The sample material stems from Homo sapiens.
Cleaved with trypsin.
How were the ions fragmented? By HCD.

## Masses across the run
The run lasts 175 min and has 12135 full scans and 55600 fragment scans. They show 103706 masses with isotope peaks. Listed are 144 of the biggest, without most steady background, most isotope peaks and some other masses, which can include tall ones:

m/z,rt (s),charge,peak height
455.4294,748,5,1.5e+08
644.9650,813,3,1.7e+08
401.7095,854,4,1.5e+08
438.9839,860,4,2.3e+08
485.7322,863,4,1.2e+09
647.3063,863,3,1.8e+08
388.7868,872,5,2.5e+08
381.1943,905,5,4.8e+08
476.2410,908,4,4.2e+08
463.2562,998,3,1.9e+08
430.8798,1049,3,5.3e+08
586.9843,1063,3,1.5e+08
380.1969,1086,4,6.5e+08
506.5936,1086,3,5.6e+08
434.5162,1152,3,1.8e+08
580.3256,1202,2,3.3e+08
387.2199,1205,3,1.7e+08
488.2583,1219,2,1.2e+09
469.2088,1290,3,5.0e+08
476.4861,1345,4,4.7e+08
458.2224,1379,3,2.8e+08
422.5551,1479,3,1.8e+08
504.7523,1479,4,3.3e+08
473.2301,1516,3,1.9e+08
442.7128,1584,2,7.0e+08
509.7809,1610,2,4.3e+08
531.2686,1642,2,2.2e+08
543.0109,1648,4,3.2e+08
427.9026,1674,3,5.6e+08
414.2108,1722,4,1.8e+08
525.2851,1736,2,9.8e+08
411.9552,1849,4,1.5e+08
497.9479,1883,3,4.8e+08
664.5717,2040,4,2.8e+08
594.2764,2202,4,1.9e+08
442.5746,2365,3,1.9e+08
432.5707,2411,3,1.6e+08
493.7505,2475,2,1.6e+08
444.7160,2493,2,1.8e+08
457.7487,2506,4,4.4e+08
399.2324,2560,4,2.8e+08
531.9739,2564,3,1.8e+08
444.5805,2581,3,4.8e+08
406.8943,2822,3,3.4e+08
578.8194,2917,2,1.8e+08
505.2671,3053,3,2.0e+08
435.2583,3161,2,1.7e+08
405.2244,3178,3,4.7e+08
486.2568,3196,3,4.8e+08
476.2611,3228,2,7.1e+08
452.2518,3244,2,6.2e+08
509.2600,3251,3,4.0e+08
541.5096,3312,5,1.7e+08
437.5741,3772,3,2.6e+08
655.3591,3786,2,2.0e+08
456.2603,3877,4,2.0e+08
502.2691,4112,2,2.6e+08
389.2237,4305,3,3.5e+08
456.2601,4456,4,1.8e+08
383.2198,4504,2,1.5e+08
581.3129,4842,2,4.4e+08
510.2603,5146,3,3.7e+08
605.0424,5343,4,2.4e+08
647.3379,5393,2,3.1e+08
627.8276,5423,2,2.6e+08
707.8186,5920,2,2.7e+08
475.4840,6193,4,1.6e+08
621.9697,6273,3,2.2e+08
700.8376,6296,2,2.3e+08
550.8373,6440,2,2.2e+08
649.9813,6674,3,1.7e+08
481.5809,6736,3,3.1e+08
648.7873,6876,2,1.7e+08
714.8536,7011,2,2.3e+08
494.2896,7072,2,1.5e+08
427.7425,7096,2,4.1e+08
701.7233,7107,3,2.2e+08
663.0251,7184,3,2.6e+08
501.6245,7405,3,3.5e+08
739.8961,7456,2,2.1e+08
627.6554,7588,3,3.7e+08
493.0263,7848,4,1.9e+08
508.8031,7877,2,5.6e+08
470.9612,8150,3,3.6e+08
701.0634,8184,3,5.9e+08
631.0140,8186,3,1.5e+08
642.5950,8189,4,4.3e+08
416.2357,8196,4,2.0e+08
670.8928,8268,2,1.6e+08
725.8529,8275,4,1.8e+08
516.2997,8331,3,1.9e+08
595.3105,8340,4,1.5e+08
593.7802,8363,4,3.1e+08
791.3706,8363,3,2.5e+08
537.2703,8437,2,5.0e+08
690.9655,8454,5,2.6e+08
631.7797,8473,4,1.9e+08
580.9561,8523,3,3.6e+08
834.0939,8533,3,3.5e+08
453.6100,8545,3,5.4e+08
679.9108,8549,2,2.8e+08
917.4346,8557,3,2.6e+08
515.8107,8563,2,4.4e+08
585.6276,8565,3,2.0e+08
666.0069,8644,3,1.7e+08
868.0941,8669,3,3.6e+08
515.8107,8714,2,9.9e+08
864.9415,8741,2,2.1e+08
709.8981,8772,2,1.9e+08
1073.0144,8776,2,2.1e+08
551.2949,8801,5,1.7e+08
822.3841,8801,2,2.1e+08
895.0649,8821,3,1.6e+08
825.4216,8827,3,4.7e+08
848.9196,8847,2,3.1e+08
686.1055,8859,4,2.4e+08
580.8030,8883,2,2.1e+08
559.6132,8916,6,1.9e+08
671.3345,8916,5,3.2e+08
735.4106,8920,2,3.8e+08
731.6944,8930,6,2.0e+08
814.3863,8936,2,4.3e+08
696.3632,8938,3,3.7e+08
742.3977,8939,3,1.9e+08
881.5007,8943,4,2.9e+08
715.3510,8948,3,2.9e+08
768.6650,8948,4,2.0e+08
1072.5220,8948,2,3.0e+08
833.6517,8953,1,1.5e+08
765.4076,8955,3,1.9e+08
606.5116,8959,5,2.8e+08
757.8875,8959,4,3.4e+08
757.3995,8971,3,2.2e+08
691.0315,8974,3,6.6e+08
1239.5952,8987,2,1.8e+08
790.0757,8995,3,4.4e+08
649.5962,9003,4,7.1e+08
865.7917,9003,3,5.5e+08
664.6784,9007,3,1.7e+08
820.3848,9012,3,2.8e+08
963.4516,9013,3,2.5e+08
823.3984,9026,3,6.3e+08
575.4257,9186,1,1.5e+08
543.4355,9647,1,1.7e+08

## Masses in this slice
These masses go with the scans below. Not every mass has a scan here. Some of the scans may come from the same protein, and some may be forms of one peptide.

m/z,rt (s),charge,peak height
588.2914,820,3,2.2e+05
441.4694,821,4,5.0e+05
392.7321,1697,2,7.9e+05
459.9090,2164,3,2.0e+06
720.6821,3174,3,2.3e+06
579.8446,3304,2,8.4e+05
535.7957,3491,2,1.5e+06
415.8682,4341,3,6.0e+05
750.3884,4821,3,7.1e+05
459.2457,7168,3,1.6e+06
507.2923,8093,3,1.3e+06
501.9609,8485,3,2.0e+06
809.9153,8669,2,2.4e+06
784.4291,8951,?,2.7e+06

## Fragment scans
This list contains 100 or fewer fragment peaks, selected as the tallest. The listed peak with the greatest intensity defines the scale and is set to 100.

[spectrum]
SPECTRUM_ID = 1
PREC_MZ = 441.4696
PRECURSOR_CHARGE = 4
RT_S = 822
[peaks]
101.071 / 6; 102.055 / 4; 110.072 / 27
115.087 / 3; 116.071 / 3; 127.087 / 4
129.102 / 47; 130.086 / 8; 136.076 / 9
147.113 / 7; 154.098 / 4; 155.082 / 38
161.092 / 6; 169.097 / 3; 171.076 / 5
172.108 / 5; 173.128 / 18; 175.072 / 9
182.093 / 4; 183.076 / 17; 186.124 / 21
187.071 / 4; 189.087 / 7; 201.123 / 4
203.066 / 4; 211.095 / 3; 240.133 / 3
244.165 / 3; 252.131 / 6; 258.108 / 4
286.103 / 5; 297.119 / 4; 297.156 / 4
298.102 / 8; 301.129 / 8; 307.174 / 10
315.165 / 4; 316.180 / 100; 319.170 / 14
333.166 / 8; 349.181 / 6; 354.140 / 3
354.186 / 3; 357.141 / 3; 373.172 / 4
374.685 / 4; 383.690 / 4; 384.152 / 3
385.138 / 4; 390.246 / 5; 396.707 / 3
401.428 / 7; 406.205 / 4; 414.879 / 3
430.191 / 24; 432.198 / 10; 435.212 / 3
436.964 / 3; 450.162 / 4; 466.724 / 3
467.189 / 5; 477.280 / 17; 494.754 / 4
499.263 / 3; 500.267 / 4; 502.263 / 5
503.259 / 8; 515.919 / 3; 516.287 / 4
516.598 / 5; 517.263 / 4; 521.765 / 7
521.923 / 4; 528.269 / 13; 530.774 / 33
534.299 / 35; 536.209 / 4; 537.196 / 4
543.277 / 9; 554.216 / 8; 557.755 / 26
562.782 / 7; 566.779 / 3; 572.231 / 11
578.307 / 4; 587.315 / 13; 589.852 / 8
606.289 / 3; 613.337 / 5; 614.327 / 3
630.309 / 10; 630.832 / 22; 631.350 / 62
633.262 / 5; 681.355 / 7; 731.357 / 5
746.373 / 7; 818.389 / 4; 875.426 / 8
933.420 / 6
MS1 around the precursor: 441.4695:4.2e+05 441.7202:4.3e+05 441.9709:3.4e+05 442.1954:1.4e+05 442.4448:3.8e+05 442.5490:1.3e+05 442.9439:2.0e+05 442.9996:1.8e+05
Best match: QADSTSIGKEDPGSSRK, 99%
Protein: G protein-regulated inducer of neurite outgrowth 1 (GPRIN1, Q7Z2K8)
Peak identities: 316.18: y6^2 | 631.35: y6 | 129.10: y1-18 | 155.08: int PG | 534.30: y5 | 530.77: y10^2 | 557.76: b11-18^2 | 430.19: int GKED | 630.83: y12^2 | 186.12: int GK | 173.13: int SI-28 | 477.28: y4 | 183.08: b2-17 | 587.32: y11^2 | 572.23: b6-18 | 307.17: y6-18^2 | 175.07: int SS | 130.09: y1-17 | 875.43: y8 | 298.10: b3-17 | 681.36: y13^2 | 521.77: y10-18^2 | 147.11: y1 | 746.37: y7 | 189.09: int ST | 161.09: int ST-28 | 101.07: a1 | 502.26: y9^2 | 390.25: y3 | 171.08: int ST-18 | 172.11: a2 | 613.34: y6-18 | 203.07: int DS | 516.29: y5-18 | 201.12: int SI | 315.17: int GKE | 297.16: int GKE-18 | 521.92: y15^3 | 102.06: Imm-E | 373.17: int KED | 297.12: b3-18 | 578.31: y11-18^2 | 182.09: b2-18 | 127.09: int PG-28 | 187.07: int AD | 385.14: b4-17 | 354.19: y10^3 | 606.29: b12-18^2 | 436.96: parent-18^4 | 357.14: int DPGS | 614.33: y6-17 | 384.15: b4-18

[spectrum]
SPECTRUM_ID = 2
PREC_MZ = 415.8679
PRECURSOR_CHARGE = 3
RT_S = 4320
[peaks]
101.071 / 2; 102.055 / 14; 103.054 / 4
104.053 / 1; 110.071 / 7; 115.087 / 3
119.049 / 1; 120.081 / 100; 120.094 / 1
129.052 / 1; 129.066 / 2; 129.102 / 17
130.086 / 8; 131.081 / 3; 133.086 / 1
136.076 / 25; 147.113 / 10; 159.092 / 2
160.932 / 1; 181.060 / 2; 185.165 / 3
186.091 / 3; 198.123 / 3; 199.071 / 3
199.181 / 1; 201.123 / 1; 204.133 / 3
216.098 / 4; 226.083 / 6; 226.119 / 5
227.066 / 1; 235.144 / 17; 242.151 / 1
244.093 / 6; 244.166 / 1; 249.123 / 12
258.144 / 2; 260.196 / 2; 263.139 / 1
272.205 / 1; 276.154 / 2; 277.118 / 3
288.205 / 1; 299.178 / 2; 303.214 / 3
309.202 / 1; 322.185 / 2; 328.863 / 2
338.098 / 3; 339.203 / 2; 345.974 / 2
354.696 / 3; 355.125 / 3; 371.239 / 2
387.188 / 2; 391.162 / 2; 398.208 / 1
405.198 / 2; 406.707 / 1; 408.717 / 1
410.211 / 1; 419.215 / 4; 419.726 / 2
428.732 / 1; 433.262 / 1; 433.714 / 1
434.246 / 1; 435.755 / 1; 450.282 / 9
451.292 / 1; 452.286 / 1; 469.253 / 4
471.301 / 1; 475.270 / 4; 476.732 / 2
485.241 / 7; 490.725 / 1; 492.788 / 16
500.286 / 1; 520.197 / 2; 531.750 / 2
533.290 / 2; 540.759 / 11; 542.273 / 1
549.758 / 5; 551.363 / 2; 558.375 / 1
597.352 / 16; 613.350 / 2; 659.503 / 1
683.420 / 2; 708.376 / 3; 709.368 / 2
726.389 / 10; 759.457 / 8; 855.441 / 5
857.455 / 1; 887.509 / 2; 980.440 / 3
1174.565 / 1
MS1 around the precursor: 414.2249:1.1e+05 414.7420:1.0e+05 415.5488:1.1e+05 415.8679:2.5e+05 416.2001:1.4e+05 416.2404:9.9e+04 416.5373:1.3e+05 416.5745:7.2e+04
Best match: FENEEFFRK, 99%
Protein: Core-binding factor subunit beta (CBFB, Q13951)
Peak identities: 120.08: Imm-F | 129.10: y1-18 | 597.35: y4 | 102.06: Imm-E | 249.12: a2 | 540.76: y8-18^2 | 726.39: y5 | 147.11: y1 | 450.28: y3 | 130.09: y1-17 | 485.24: y7^2 | 226.08: int EN-18 | 244.09: int EN | 549.76: y8^2 | 855.44: y6 | 419.22: y6-18^2 | 216.10: int EN-28 | 303.21: y2 | 277.12: b2 | 354.70: y5-18^2 | 708.38: y5-18 | 476.73: y7-17^2 | 709.37: y5-17 | 299.18: y4^2 | 391.16: b3 | 520.20: b4 | 433.26: y3-17

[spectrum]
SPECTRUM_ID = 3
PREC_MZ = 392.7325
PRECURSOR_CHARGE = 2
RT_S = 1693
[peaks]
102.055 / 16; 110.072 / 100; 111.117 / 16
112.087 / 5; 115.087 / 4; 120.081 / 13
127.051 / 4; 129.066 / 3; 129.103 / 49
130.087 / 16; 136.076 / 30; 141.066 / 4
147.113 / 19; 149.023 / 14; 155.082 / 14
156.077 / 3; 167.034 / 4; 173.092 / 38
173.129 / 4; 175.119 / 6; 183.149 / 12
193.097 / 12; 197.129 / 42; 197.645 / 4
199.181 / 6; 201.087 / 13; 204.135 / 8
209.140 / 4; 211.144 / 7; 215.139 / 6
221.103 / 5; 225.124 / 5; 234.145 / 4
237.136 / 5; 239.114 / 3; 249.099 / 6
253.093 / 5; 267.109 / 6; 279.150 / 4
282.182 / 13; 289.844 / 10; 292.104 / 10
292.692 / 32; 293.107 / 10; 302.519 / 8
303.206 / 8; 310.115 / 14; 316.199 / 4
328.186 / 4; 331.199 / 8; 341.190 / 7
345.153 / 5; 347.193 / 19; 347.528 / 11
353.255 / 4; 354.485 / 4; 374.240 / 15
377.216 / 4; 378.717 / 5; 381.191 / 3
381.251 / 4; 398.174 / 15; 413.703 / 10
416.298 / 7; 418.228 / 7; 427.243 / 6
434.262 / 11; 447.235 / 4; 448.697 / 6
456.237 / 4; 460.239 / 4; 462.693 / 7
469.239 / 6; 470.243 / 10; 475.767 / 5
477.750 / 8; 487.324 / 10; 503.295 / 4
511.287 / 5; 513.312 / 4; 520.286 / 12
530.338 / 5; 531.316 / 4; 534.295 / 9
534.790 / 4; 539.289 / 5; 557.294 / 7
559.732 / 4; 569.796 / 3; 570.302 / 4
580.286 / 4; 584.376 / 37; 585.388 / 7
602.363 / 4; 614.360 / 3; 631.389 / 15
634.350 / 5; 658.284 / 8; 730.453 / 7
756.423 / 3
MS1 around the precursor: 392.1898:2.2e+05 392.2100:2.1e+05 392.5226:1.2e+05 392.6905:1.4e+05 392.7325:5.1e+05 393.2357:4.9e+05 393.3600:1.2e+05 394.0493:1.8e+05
Best match: AEPLAVGK, 99%
Protein: G protein-regulated inducer of neurite outgrowth 1 (GPRIN1, Q7Z2K8)
Peak identities: 129.10: y1-18 | 173.09: a2 | 584.38: y6 | 292.69: y6^2 | 147.11: y1 | 130.09: y1-17 | 102.06: Imm-E | 374.24: y4 | 201.09: b2 | 487.32: y5 | 204.14: y2 | 303.21: y3

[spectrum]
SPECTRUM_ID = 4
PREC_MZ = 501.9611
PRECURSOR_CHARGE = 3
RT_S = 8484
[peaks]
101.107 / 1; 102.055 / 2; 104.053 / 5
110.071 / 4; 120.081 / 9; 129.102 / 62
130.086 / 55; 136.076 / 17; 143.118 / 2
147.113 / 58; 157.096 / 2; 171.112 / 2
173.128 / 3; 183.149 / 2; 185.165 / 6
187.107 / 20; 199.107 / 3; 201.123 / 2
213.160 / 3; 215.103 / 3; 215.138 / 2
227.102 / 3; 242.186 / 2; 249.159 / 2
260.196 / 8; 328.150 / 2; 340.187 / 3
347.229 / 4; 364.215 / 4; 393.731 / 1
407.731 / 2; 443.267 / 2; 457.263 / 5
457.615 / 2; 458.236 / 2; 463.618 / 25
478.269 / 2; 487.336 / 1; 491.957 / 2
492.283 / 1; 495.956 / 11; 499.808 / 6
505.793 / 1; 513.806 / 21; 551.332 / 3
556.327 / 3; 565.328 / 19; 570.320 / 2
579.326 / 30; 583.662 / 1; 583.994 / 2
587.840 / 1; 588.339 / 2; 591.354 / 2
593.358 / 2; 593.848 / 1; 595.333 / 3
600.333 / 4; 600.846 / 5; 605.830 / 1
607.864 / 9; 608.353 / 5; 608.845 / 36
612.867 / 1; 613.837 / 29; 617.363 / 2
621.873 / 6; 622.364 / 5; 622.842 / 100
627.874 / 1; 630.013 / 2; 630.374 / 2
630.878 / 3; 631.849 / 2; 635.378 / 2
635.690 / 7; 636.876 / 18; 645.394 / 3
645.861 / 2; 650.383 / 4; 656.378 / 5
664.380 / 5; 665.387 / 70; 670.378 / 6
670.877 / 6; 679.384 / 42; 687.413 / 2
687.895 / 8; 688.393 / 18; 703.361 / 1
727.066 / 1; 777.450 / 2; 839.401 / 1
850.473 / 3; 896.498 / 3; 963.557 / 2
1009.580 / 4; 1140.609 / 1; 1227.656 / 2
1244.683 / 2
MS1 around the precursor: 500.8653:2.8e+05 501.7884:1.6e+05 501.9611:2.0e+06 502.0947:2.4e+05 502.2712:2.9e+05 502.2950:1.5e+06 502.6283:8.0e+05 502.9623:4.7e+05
Best match: DVSRLRSVLMSLK, 99%
Protein: Clathrin light chain B (CLTB, P09497)
Peak identities: 622.84: b11^2 | 129.10: y1-18 | 147.11: y1 | 130.09: y1-17 | 679.38: b12^2 | 579.33: b10^2 | 613.84: b11-18^2 | 463.62: y12^3 | 513.81: b9^2 | 187.11: a2 | 636.88: y11-17^2 | 495.96: parent-18^3 | 260.20: y2 | 670.88: b12-17^2 | 670.38: b12-18^2 | 185.17: int VL-28 | 104.05: Imm-M | 457.26: b8^2 | 364.22: b6^2 | 1009.58: b9-17 | 347.23: y3 | 213.16: int VL | 896.50: b8-17 | 173.13: int SL-28 | 645.39: y11^2 | 215.10: b2 | 1227.66: b11-17 | 591.35: y5 | 458.24: b4 | 570.32: b10-18^2 | 201.12: int SL | 242.19: y2-18 | 407.73: b7^2 | 593.36: y10-17^2 | 478.27: y4 | 1244.68: b11 | 777.45: y7 | 101.11: Imm-K | 1140.61: b10-17

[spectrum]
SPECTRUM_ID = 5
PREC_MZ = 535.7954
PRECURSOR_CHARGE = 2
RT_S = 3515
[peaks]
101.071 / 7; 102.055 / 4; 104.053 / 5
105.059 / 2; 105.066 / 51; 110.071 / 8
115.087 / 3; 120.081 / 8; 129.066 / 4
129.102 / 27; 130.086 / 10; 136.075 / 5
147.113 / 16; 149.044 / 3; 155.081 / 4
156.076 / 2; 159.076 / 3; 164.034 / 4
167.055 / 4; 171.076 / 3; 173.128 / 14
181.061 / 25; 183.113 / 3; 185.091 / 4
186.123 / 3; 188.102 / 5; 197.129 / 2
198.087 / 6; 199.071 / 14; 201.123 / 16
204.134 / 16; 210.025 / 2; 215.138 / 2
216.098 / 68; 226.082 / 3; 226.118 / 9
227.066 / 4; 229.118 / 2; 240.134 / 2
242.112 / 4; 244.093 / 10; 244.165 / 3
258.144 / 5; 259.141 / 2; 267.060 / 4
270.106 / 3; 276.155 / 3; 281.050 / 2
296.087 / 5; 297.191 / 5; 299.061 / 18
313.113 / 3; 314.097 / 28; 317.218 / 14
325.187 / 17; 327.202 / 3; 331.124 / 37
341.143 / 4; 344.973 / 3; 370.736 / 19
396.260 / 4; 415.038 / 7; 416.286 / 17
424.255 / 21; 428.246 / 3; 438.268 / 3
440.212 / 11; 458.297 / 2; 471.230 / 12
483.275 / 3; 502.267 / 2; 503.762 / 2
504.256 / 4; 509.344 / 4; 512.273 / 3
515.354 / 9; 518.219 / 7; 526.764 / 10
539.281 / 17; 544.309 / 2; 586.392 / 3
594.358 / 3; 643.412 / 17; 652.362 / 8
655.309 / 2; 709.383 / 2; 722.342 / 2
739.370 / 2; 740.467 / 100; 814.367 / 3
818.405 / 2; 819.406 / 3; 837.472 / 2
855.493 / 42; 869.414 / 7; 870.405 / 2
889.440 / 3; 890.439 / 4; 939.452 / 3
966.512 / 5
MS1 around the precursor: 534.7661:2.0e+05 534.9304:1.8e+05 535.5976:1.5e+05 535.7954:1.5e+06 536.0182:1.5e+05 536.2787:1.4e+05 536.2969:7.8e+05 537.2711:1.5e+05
Best match: SQDPGAVVLGK, 99%
Protein: Phospholipid-transporting ATPase IA (ATP8A1, Q9Y2Q0)
Peak identities: 740.47: y8 | 216.10: b2 | 855.49: y9 | 331.12: b3 | 314.10: b3-17 | 129.10: y1-18 | 424.26: int PGAVV | 370.74: y8^2 | 325.19: int PGAV | 416.29: y4 | 643.41: y7 | 204.13: y2 | 147.11: y1 | 199.07: b2-17 | 317.22: y3 | 244.09: int QD | 130.09: y1-17 | 226.12: int PGA | 515.35: y5 | 101.07: Imm-Q | 198.09: b2-18 | 188.10: a2 | 341.14: int QDP | 155.08: int PG | 129.07: int GA | 428.25: y9^2 | 586.39: y6 | 186.12: y2-18 | 483.28: y10-18^2 | 270.11: int DPG | 327.20: int GAVV | 313.11: b3-18 | 655.31: b7

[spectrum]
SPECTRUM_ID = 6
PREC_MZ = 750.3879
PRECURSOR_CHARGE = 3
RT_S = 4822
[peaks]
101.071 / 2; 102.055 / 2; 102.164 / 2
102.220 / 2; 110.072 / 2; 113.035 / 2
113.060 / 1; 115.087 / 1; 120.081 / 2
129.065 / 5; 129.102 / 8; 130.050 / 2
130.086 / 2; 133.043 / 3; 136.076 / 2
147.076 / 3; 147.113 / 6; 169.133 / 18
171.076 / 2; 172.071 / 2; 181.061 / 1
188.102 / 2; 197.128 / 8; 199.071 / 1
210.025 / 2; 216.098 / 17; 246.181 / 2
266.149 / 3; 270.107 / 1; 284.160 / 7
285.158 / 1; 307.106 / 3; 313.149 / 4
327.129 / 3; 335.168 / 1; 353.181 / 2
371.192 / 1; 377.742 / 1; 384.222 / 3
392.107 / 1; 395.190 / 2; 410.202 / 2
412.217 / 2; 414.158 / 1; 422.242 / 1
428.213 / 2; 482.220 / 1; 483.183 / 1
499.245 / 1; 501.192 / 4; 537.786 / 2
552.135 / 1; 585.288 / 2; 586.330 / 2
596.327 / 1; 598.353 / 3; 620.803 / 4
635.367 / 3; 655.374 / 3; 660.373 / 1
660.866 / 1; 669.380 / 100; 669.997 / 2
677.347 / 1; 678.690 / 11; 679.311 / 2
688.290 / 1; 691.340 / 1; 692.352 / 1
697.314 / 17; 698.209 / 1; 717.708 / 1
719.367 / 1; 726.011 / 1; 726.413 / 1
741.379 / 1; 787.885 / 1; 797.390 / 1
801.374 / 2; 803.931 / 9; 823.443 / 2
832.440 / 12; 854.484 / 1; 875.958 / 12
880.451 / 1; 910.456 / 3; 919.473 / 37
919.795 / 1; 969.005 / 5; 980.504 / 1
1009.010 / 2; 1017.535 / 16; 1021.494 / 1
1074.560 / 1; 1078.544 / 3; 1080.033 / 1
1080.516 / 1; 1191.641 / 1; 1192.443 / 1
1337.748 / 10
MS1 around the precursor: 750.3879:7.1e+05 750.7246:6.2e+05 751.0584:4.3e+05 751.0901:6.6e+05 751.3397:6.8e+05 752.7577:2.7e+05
Best match: TNPVSSGPGDPRSLGTAGPPSAVK, 99%
Protein: G protein-regulated inducer of neurite outgrowth 1 (GPRIN1, Q7Z2K8)
Peak identities: 669.38: y14^2 | 919.47: y20^2 | 169.13: int PV-28 | 216.10: b2 | 1017.54: y22^2 | 875.96: y19^2 | 832.44: y18^2 | 678.69: y22^3 | 1337.75: y14 | 803.93: y17^2 | 197.13: int PV | 129.10: y1-18 | 284.16: int PVS | 147.11: y1 | 969.01: y21^2 | 129.07: int AG | 313.15: b3 | 266.15: int PVS-18 | 327.13: int GPGD | 655.37: y7 | 598.35: y6 | 384.22: a4 | 412.22: b4 | 246.18: y2 | 130.09: y1-17 | 188.10: a2 | 101.07: int AG-28 | 1009.01: y22-17^2 | 823.44: y18-18^2 | 395.19: b4-17 | 353.18: int PPSA | 428.21: int PVSSG | 285.16: a3 | 199.07: b2-17 | 499.25: b5 | 371.19: int PVSS | 660.87: y14-17^2 | 726.41: y8 | 270.11: int PGD | 660.37: y14-18^2 | 482.22: b5-17 | 1074.56: y23^2

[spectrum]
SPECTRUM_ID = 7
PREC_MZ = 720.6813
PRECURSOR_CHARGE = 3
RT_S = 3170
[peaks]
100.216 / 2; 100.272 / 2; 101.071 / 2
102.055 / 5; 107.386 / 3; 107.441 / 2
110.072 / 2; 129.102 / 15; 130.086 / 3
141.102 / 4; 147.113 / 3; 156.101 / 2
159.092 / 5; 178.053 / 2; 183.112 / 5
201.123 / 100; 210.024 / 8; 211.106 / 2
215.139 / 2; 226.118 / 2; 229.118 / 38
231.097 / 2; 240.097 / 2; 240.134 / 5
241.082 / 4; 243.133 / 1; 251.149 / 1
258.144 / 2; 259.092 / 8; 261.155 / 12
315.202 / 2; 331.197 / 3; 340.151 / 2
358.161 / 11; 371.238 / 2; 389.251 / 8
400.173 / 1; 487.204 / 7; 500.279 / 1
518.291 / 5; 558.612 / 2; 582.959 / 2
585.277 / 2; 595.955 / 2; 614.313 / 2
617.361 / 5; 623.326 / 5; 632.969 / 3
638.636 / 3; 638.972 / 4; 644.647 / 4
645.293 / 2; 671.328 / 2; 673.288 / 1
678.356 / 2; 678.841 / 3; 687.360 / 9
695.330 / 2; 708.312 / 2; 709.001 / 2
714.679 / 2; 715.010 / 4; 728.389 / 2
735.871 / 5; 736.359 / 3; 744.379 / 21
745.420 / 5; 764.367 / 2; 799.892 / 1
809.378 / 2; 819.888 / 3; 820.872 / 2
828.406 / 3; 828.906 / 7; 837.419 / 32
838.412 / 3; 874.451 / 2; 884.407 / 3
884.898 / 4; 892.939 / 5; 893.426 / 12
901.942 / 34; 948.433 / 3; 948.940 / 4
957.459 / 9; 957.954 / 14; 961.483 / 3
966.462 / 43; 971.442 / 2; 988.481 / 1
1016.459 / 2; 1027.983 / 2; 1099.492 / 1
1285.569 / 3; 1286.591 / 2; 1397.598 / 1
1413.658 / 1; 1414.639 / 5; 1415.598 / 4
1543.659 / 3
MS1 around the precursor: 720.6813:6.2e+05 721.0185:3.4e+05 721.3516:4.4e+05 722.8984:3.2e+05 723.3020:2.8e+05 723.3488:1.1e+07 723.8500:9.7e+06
Best match: DLEEWNQRQSEQVEKNK, 99%
Protein: Clathrin light chain B (CLTB, P09497)
Peak identities: 201.12: a2 | 966.46: y15^2 | 229.12: b2 | 901.94: y14^2 | 837.42: y13^2 | 744.38: y12^2 | 129.10: y1-18 | 957.95: y15-17^2 | 261.16: y2 | 893.43: y14-17^2 | 358.16: b3 | 687.36: y11^2 | 957.46: y15-18^2 | 259.09: int EE | 389.25: y3 | 487.20: b4 | 828.91: y13-17^2 | 617.36: y5 | 518.29: y4 | 735.87: y12-17^2 | 623.33: y10^2 | 159.09: Imm-W | 102.06: Imm-E | 745.42: y6 | 892.94: y14-18^2 | 240.13: int EK-18 | 644.65: y15^3 | 715.01: parent-17^3 | 241.08: int EE-18 | 147.11: y1 | 678.84: y11-17^2 | 1543.66: b12 | 828.41: y13-18^2 | 961.48: y8 | 130.09: y1-17 | 874.45: y7 | 231.10: int EE-28 | 215.14: int LE-28 | 101.07: Imm-Q | 728.39: y6-17 | 678.36: y11-18^2 | 340.15: b3-18 | 258.14: int EK | 714.68: parent-18^3 | 211.11: b2-18 | 371.24: y3-18 | 708.31: b11^2 | 1397.60: b11-18 | 673.29: b5 | 500.28: y4-18 | 243.13: int LE

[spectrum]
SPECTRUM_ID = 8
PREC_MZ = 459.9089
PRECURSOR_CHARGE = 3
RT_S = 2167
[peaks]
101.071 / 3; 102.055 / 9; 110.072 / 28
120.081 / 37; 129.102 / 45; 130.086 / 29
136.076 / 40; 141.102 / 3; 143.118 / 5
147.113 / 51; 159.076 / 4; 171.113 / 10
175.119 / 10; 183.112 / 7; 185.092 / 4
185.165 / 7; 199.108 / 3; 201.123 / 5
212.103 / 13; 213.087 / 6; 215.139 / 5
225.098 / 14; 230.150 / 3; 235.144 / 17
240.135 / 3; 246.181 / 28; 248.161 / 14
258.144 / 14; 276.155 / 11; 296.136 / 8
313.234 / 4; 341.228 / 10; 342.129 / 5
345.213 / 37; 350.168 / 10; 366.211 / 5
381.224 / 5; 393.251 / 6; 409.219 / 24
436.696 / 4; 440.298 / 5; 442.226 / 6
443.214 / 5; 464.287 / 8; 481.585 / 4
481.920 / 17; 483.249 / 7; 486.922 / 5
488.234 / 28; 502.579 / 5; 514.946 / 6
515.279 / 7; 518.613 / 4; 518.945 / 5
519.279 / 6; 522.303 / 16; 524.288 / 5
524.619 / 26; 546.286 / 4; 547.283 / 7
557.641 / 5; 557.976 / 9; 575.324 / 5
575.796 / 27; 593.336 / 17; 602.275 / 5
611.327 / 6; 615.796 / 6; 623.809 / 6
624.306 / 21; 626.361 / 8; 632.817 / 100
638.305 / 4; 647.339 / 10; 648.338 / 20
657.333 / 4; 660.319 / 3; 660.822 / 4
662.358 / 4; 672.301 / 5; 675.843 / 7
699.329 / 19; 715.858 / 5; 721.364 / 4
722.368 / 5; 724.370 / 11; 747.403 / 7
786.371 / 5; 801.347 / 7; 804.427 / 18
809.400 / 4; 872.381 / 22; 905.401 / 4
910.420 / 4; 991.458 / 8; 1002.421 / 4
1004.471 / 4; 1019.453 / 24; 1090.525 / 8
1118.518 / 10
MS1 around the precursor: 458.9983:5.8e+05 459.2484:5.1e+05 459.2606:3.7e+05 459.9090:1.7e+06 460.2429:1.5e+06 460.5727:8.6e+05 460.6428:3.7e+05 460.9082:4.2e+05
Best match: INNRASEEAFVK, 99%
Protein: a variant or close relative of Clathrin light chain B (CLTB, P09497)
Peak identities: 632.82: y11^2 | 147.11: y1 | 129.10: y1-18 | 120.08: Imm-F | 130.09: y1-17 | 246.18: y2 | 575.80: y10^2 | 624.31: y11-17^2 | 276.16: b5-18^2 | 102.06: Imm-E | 464.29: y4 | 393.25: y3 | 623.81: y11-18^2 | 722.37: y6 | 575.32: y5-18 | 809.40: y7

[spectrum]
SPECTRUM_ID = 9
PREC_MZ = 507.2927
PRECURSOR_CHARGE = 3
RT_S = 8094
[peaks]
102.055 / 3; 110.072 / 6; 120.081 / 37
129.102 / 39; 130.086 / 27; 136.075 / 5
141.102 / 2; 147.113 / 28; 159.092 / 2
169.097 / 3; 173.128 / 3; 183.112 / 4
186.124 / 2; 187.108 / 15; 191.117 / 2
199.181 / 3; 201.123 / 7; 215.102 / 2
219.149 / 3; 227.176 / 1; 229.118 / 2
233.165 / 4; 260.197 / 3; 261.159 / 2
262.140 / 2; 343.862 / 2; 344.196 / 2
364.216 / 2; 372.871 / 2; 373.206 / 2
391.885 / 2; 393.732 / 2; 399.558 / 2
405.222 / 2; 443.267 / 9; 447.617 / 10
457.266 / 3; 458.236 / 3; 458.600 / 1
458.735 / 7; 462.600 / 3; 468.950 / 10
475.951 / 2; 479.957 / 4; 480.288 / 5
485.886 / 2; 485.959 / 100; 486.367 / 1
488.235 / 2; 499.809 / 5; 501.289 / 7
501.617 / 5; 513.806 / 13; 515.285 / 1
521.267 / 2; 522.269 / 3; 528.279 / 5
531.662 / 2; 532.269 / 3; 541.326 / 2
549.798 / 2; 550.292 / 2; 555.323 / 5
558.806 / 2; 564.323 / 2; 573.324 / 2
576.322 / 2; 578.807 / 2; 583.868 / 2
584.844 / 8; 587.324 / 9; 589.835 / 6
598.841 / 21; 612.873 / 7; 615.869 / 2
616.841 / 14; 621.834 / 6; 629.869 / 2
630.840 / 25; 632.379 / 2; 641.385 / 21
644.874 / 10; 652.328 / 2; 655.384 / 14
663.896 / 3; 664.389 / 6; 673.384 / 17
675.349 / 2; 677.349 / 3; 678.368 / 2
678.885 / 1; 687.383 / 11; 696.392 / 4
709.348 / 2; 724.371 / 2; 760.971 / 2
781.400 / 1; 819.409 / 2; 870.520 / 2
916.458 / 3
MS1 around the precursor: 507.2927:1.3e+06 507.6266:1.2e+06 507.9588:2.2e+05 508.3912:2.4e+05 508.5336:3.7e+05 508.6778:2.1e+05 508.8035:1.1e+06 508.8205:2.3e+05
Compared with scan 4, this peptide measures about 15.99 Da heavier. The peaks in common include that scan's b2, b4, b6^2, b8^2, b9^2, y1 and y2. Shifted by that mass, divided by the ion's charge: that scan's b10^2 to 587.32, b11^2 to 630.84, b12^2 to 687.38, y12^3 to 468.95.
Best match: DVSRLRSVLM[Oxidation]SLK, 99%
Protein: Clathrin light chain B (CLTB, P09497)
Peak identities: 485.96: parent-64^3 | 129.10: y1-18 | 147.11: y1 | 130.09: y1-17 | 630.84: b11^2 | 187.11: a2 | 513.81: b9^2 | 687.38: b12^2 | 468.95: y12^3 | 644.87: y11-17^2 | 587.32: b10^2 | 501.29: parent-18^3 | 621.83: b11-18^2 | 501.62: parent-17^3 | 457.27: b8^2 | 260.20: y2 | 458.24: b4 | 215.10: b2 | 578.81: b10-17^2 | 364.22: b6^2

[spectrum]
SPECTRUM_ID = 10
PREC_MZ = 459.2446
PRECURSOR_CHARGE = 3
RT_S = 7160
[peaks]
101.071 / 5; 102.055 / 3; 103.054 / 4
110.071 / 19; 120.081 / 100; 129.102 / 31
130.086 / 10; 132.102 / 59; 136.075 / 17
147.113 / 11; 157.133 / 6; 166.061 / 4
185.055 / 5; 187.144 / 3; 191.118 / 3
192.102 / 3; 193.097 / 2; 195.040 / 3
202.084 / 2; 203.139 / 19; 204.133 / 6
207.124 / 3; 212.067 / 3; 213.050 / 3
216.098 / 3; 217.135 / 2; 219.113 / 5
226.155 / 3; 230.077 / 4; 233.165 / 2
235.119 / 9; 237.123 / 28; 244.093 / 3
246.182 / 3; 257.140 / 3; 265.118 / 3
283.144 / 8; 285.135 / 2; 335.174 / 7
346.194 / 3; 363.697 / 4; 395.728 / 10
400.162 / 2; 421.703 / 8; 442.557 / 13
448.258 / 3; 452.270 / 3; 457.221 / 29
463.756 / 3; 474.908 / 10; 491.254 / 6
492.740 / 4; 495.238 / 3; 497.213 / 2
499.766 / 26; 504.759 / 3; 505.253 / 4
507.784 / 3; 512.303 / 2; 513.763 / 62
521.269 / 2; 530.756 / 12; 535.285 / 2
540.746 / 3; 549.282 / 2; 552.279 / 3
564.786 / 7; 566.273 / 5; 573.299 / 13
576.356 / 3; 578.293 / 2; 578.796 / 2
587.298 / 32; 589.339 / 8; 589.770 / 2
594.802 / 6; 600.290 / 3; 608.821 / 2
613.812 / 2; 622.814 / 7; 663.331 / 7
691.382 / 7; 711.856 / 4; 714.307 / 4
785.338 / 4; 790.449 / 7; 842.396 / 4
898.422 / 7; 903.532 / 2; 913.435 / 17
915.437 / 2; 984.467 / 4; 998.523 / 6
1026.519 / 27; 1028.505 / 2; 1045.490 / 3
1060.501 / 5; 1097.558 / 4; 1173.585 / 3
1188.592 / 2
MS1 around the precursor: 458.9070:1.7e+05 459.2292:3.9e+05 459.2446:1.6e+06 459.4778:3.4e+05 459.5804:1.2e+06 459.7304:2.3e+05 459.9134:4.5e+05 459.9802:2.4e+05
Best match: KPERSEDALFAL, 99%
Protein: TOM1-like protein 2 (TOM1L2, Q6ZVM7)
Peak identities: 120.08: Imm-F | 513.76: b9^2 | 132.10: y1 | 587.30: b10^2 | 457.22: b8^2 | 1026.52: b9 | 203.14: y2 | 913.44: b8 | 421.70: b7^2 | 622.81: b11^2 | 998.52: a9 | 219.11: int FA | 842.40: b7 | 714.31: int PERSED | 505.25: b9-17^2 | 226.16: b2 | 102.06: Imm-E | 504.76: b9-18^2 | 191.12: int FA-28 | 1173.59: b10 | 578.80: b10-18^2 M+1 | 613.81: b11-18^2 | 578.29: b10-18^2

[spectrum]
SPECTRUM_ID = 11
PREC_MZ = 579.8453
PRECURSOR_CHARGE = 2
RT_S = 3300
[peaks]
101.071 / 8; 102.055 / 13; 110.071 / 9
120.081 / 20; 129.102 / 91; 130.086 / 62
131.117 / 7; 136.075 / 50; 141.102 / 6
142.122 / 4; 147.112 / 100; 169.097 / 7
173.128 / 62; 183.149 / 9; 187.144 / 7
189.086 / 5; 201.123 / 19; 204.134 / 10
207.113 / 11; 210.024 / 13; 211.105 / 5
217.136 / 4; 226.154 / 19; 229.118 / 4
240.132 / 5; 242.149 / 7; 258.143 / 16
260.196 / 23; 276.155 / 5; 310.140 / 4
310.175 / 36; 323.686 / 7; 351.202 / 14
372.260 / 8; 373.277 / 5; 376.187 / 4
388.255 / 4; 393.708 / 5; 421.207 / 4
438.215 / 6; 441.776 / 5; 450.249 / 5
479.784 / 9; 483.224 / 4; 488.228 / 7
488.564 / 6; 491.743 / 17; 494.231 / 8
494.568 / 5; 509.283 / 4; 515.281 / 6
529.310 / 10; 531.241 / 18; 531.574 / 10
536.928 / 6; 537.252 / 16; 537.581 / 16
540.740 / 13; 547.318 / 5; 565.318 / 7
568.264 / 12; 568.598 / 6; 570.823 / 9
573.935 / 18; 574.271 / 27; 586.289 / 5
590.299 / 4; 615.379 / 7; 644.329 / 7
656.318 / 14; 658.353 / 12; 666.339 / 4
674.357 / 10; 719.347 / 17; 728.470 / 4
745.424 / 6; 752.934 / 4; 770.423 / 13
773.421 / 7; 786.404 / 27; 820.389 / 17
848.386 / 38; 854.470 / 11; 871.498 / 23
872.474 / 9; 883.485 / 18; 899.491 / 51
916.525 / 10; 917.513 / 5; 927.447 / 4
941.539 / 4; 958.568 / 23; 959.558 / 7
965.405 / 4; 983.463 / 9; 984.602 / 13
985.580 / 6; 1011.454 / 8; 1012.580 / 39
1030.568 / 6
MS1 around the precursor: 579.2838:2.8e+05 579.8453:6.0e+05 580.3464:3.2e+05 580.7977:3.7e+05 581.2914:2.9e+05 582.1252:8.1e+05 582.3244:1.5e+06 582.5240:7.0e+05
Best match: SLTERAQLLK, 99%
Protein: Phospholipid-transporting ATPase IA (ATP8A1, Q9Y2Q0)
Peak identities: 147.11: y1 | 129.10: y1-18 | 130.09: y1-17 | 173.13: a2 | 899.49: b8 | 1012.58: b9 | 786.40: b7 | 871.50: a8 | 260.20: y2 | 958.57: y8 | 201.12: b2 | 102.06: Imm-E | 658.35: b6 | 479.78: y8^2 | 101.07: Imm-Q | 450.25: b8^2 | 393.71: b7^2 | 373.28: y3 | 941.54: y8-17 | 728.47: y6

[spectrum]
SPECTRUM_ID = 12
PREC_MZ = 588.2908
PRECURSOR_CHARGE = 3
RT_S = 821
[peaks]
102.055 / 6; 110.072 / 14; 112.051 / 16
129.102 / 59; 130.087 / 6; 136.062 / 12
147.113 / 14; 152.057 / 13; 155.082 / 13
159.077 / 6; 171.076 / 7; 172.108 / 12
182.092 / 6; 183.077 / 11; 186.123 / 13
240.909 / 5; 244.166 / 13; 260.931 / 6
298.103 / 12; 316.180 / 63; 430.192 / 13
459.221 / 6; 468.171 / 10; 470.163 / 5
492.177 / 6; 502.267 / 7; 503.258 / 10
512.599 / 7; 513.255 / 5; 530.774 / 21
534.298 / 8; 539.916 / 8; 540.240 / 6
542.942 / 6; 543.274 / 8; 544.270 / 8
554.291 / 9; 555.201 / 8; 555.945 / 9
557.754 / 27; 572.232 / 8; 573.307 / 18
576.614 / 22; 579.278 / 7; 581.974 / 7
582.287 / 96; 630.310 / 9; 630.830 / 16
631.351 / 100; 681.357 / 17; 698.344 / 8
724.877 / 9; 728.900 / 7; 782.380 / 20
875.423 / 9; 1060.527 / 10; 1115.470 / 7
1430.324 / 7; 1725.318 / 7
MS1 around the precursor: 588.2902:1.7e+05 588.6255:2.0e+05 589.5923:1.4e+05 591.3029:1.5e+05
The same neutral mass as scan 1, at another charge and at about the same time. The peaks in common include scan 1's y5, y6, y6^2, y8, y9^2, y10^2, y12^2 and y13^2.
Best match: QADSTSIGKEDPGSSRK, 99%
Protein: G protein-regulated inducer of neurite outgrowth 1 (GPRIN1, Q7Z2K8)
Peak identities: 631.35: y6 | 582.29: parent-18^3 | 316.18: y6^2 | 129.10: y1-18 | 557.75: b11-18^2 | 530.77: y10^2 | 782.38: y15^2 | 681.36: y13^2 | 630.83: y12^2 | 147.11: y1 | 155.08: int PG | 430.19: int GKED | 186.12: int GK | 298.10: b3-17 | 172.11: a2 | 183.08: b2-17 | 1060.53: y10 | 875.42: y8 | 724.88: y14^2 | 534.30: y5 | 572.23: b6-18 | 1115.47: b11-17 | 502.27: y9^2 | 102.06: Imm-E | 182.09: b2-18 | 130.09: y1-17

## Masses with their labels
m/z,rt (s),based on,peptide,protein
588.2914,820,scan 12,QADSTSIGKEDPGSSRK,GPRIN1
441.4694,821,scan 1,QADSTSIGKEDPGSSRK,GPRIN1
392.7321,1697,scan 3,AEPLAVGK,GPRIN1
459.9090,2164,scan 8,INNRASEEAFVK,a variant or close relative of CLTB
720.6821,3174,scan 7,DLEEWNQRQSEQVEKNK,CLTB
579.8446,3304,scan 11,SLTERAQLLK,ATP8A1
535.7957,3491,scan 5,SQDPGAVVLGK,ATP8A1
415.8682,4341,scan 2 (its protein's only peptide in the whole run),FENEEFFRK,CBFB (rests on one peptide)
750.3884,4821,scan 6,TNPVSSGPGDPRSLGTAGPPSAVK,GPRIN1
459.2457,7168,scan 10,KPERSEDALFAL,TOM1L2
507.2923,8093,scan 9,DVSRLRSVLM[Oxidation]SLK,CLTB
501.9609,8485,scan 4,DVSRLRSVLMSLK,CLTB
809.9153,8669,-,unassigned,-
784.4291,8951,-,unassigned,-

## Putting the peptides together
- Scans 1, 3, 6 and 12: 3 peptides of G protein-regulated inducer of neurite outgrowth 1 (GPRIN1, Q7Z2K8). These scans cover residues 160-176, 487-510 and 543-550 of its 1008 residues.
- Scans 4, 7, 8 and 9: 3 peptides of Clathrin light chain B (CLTB, P09497) or of its close relatives.
- Scans 5 and 11: 2 peptides of Phospholipid-transporting ATPase IA (ATP8A1, Q9Y2Q0). These scans cover residues 1091-1111 of its 1164 residues.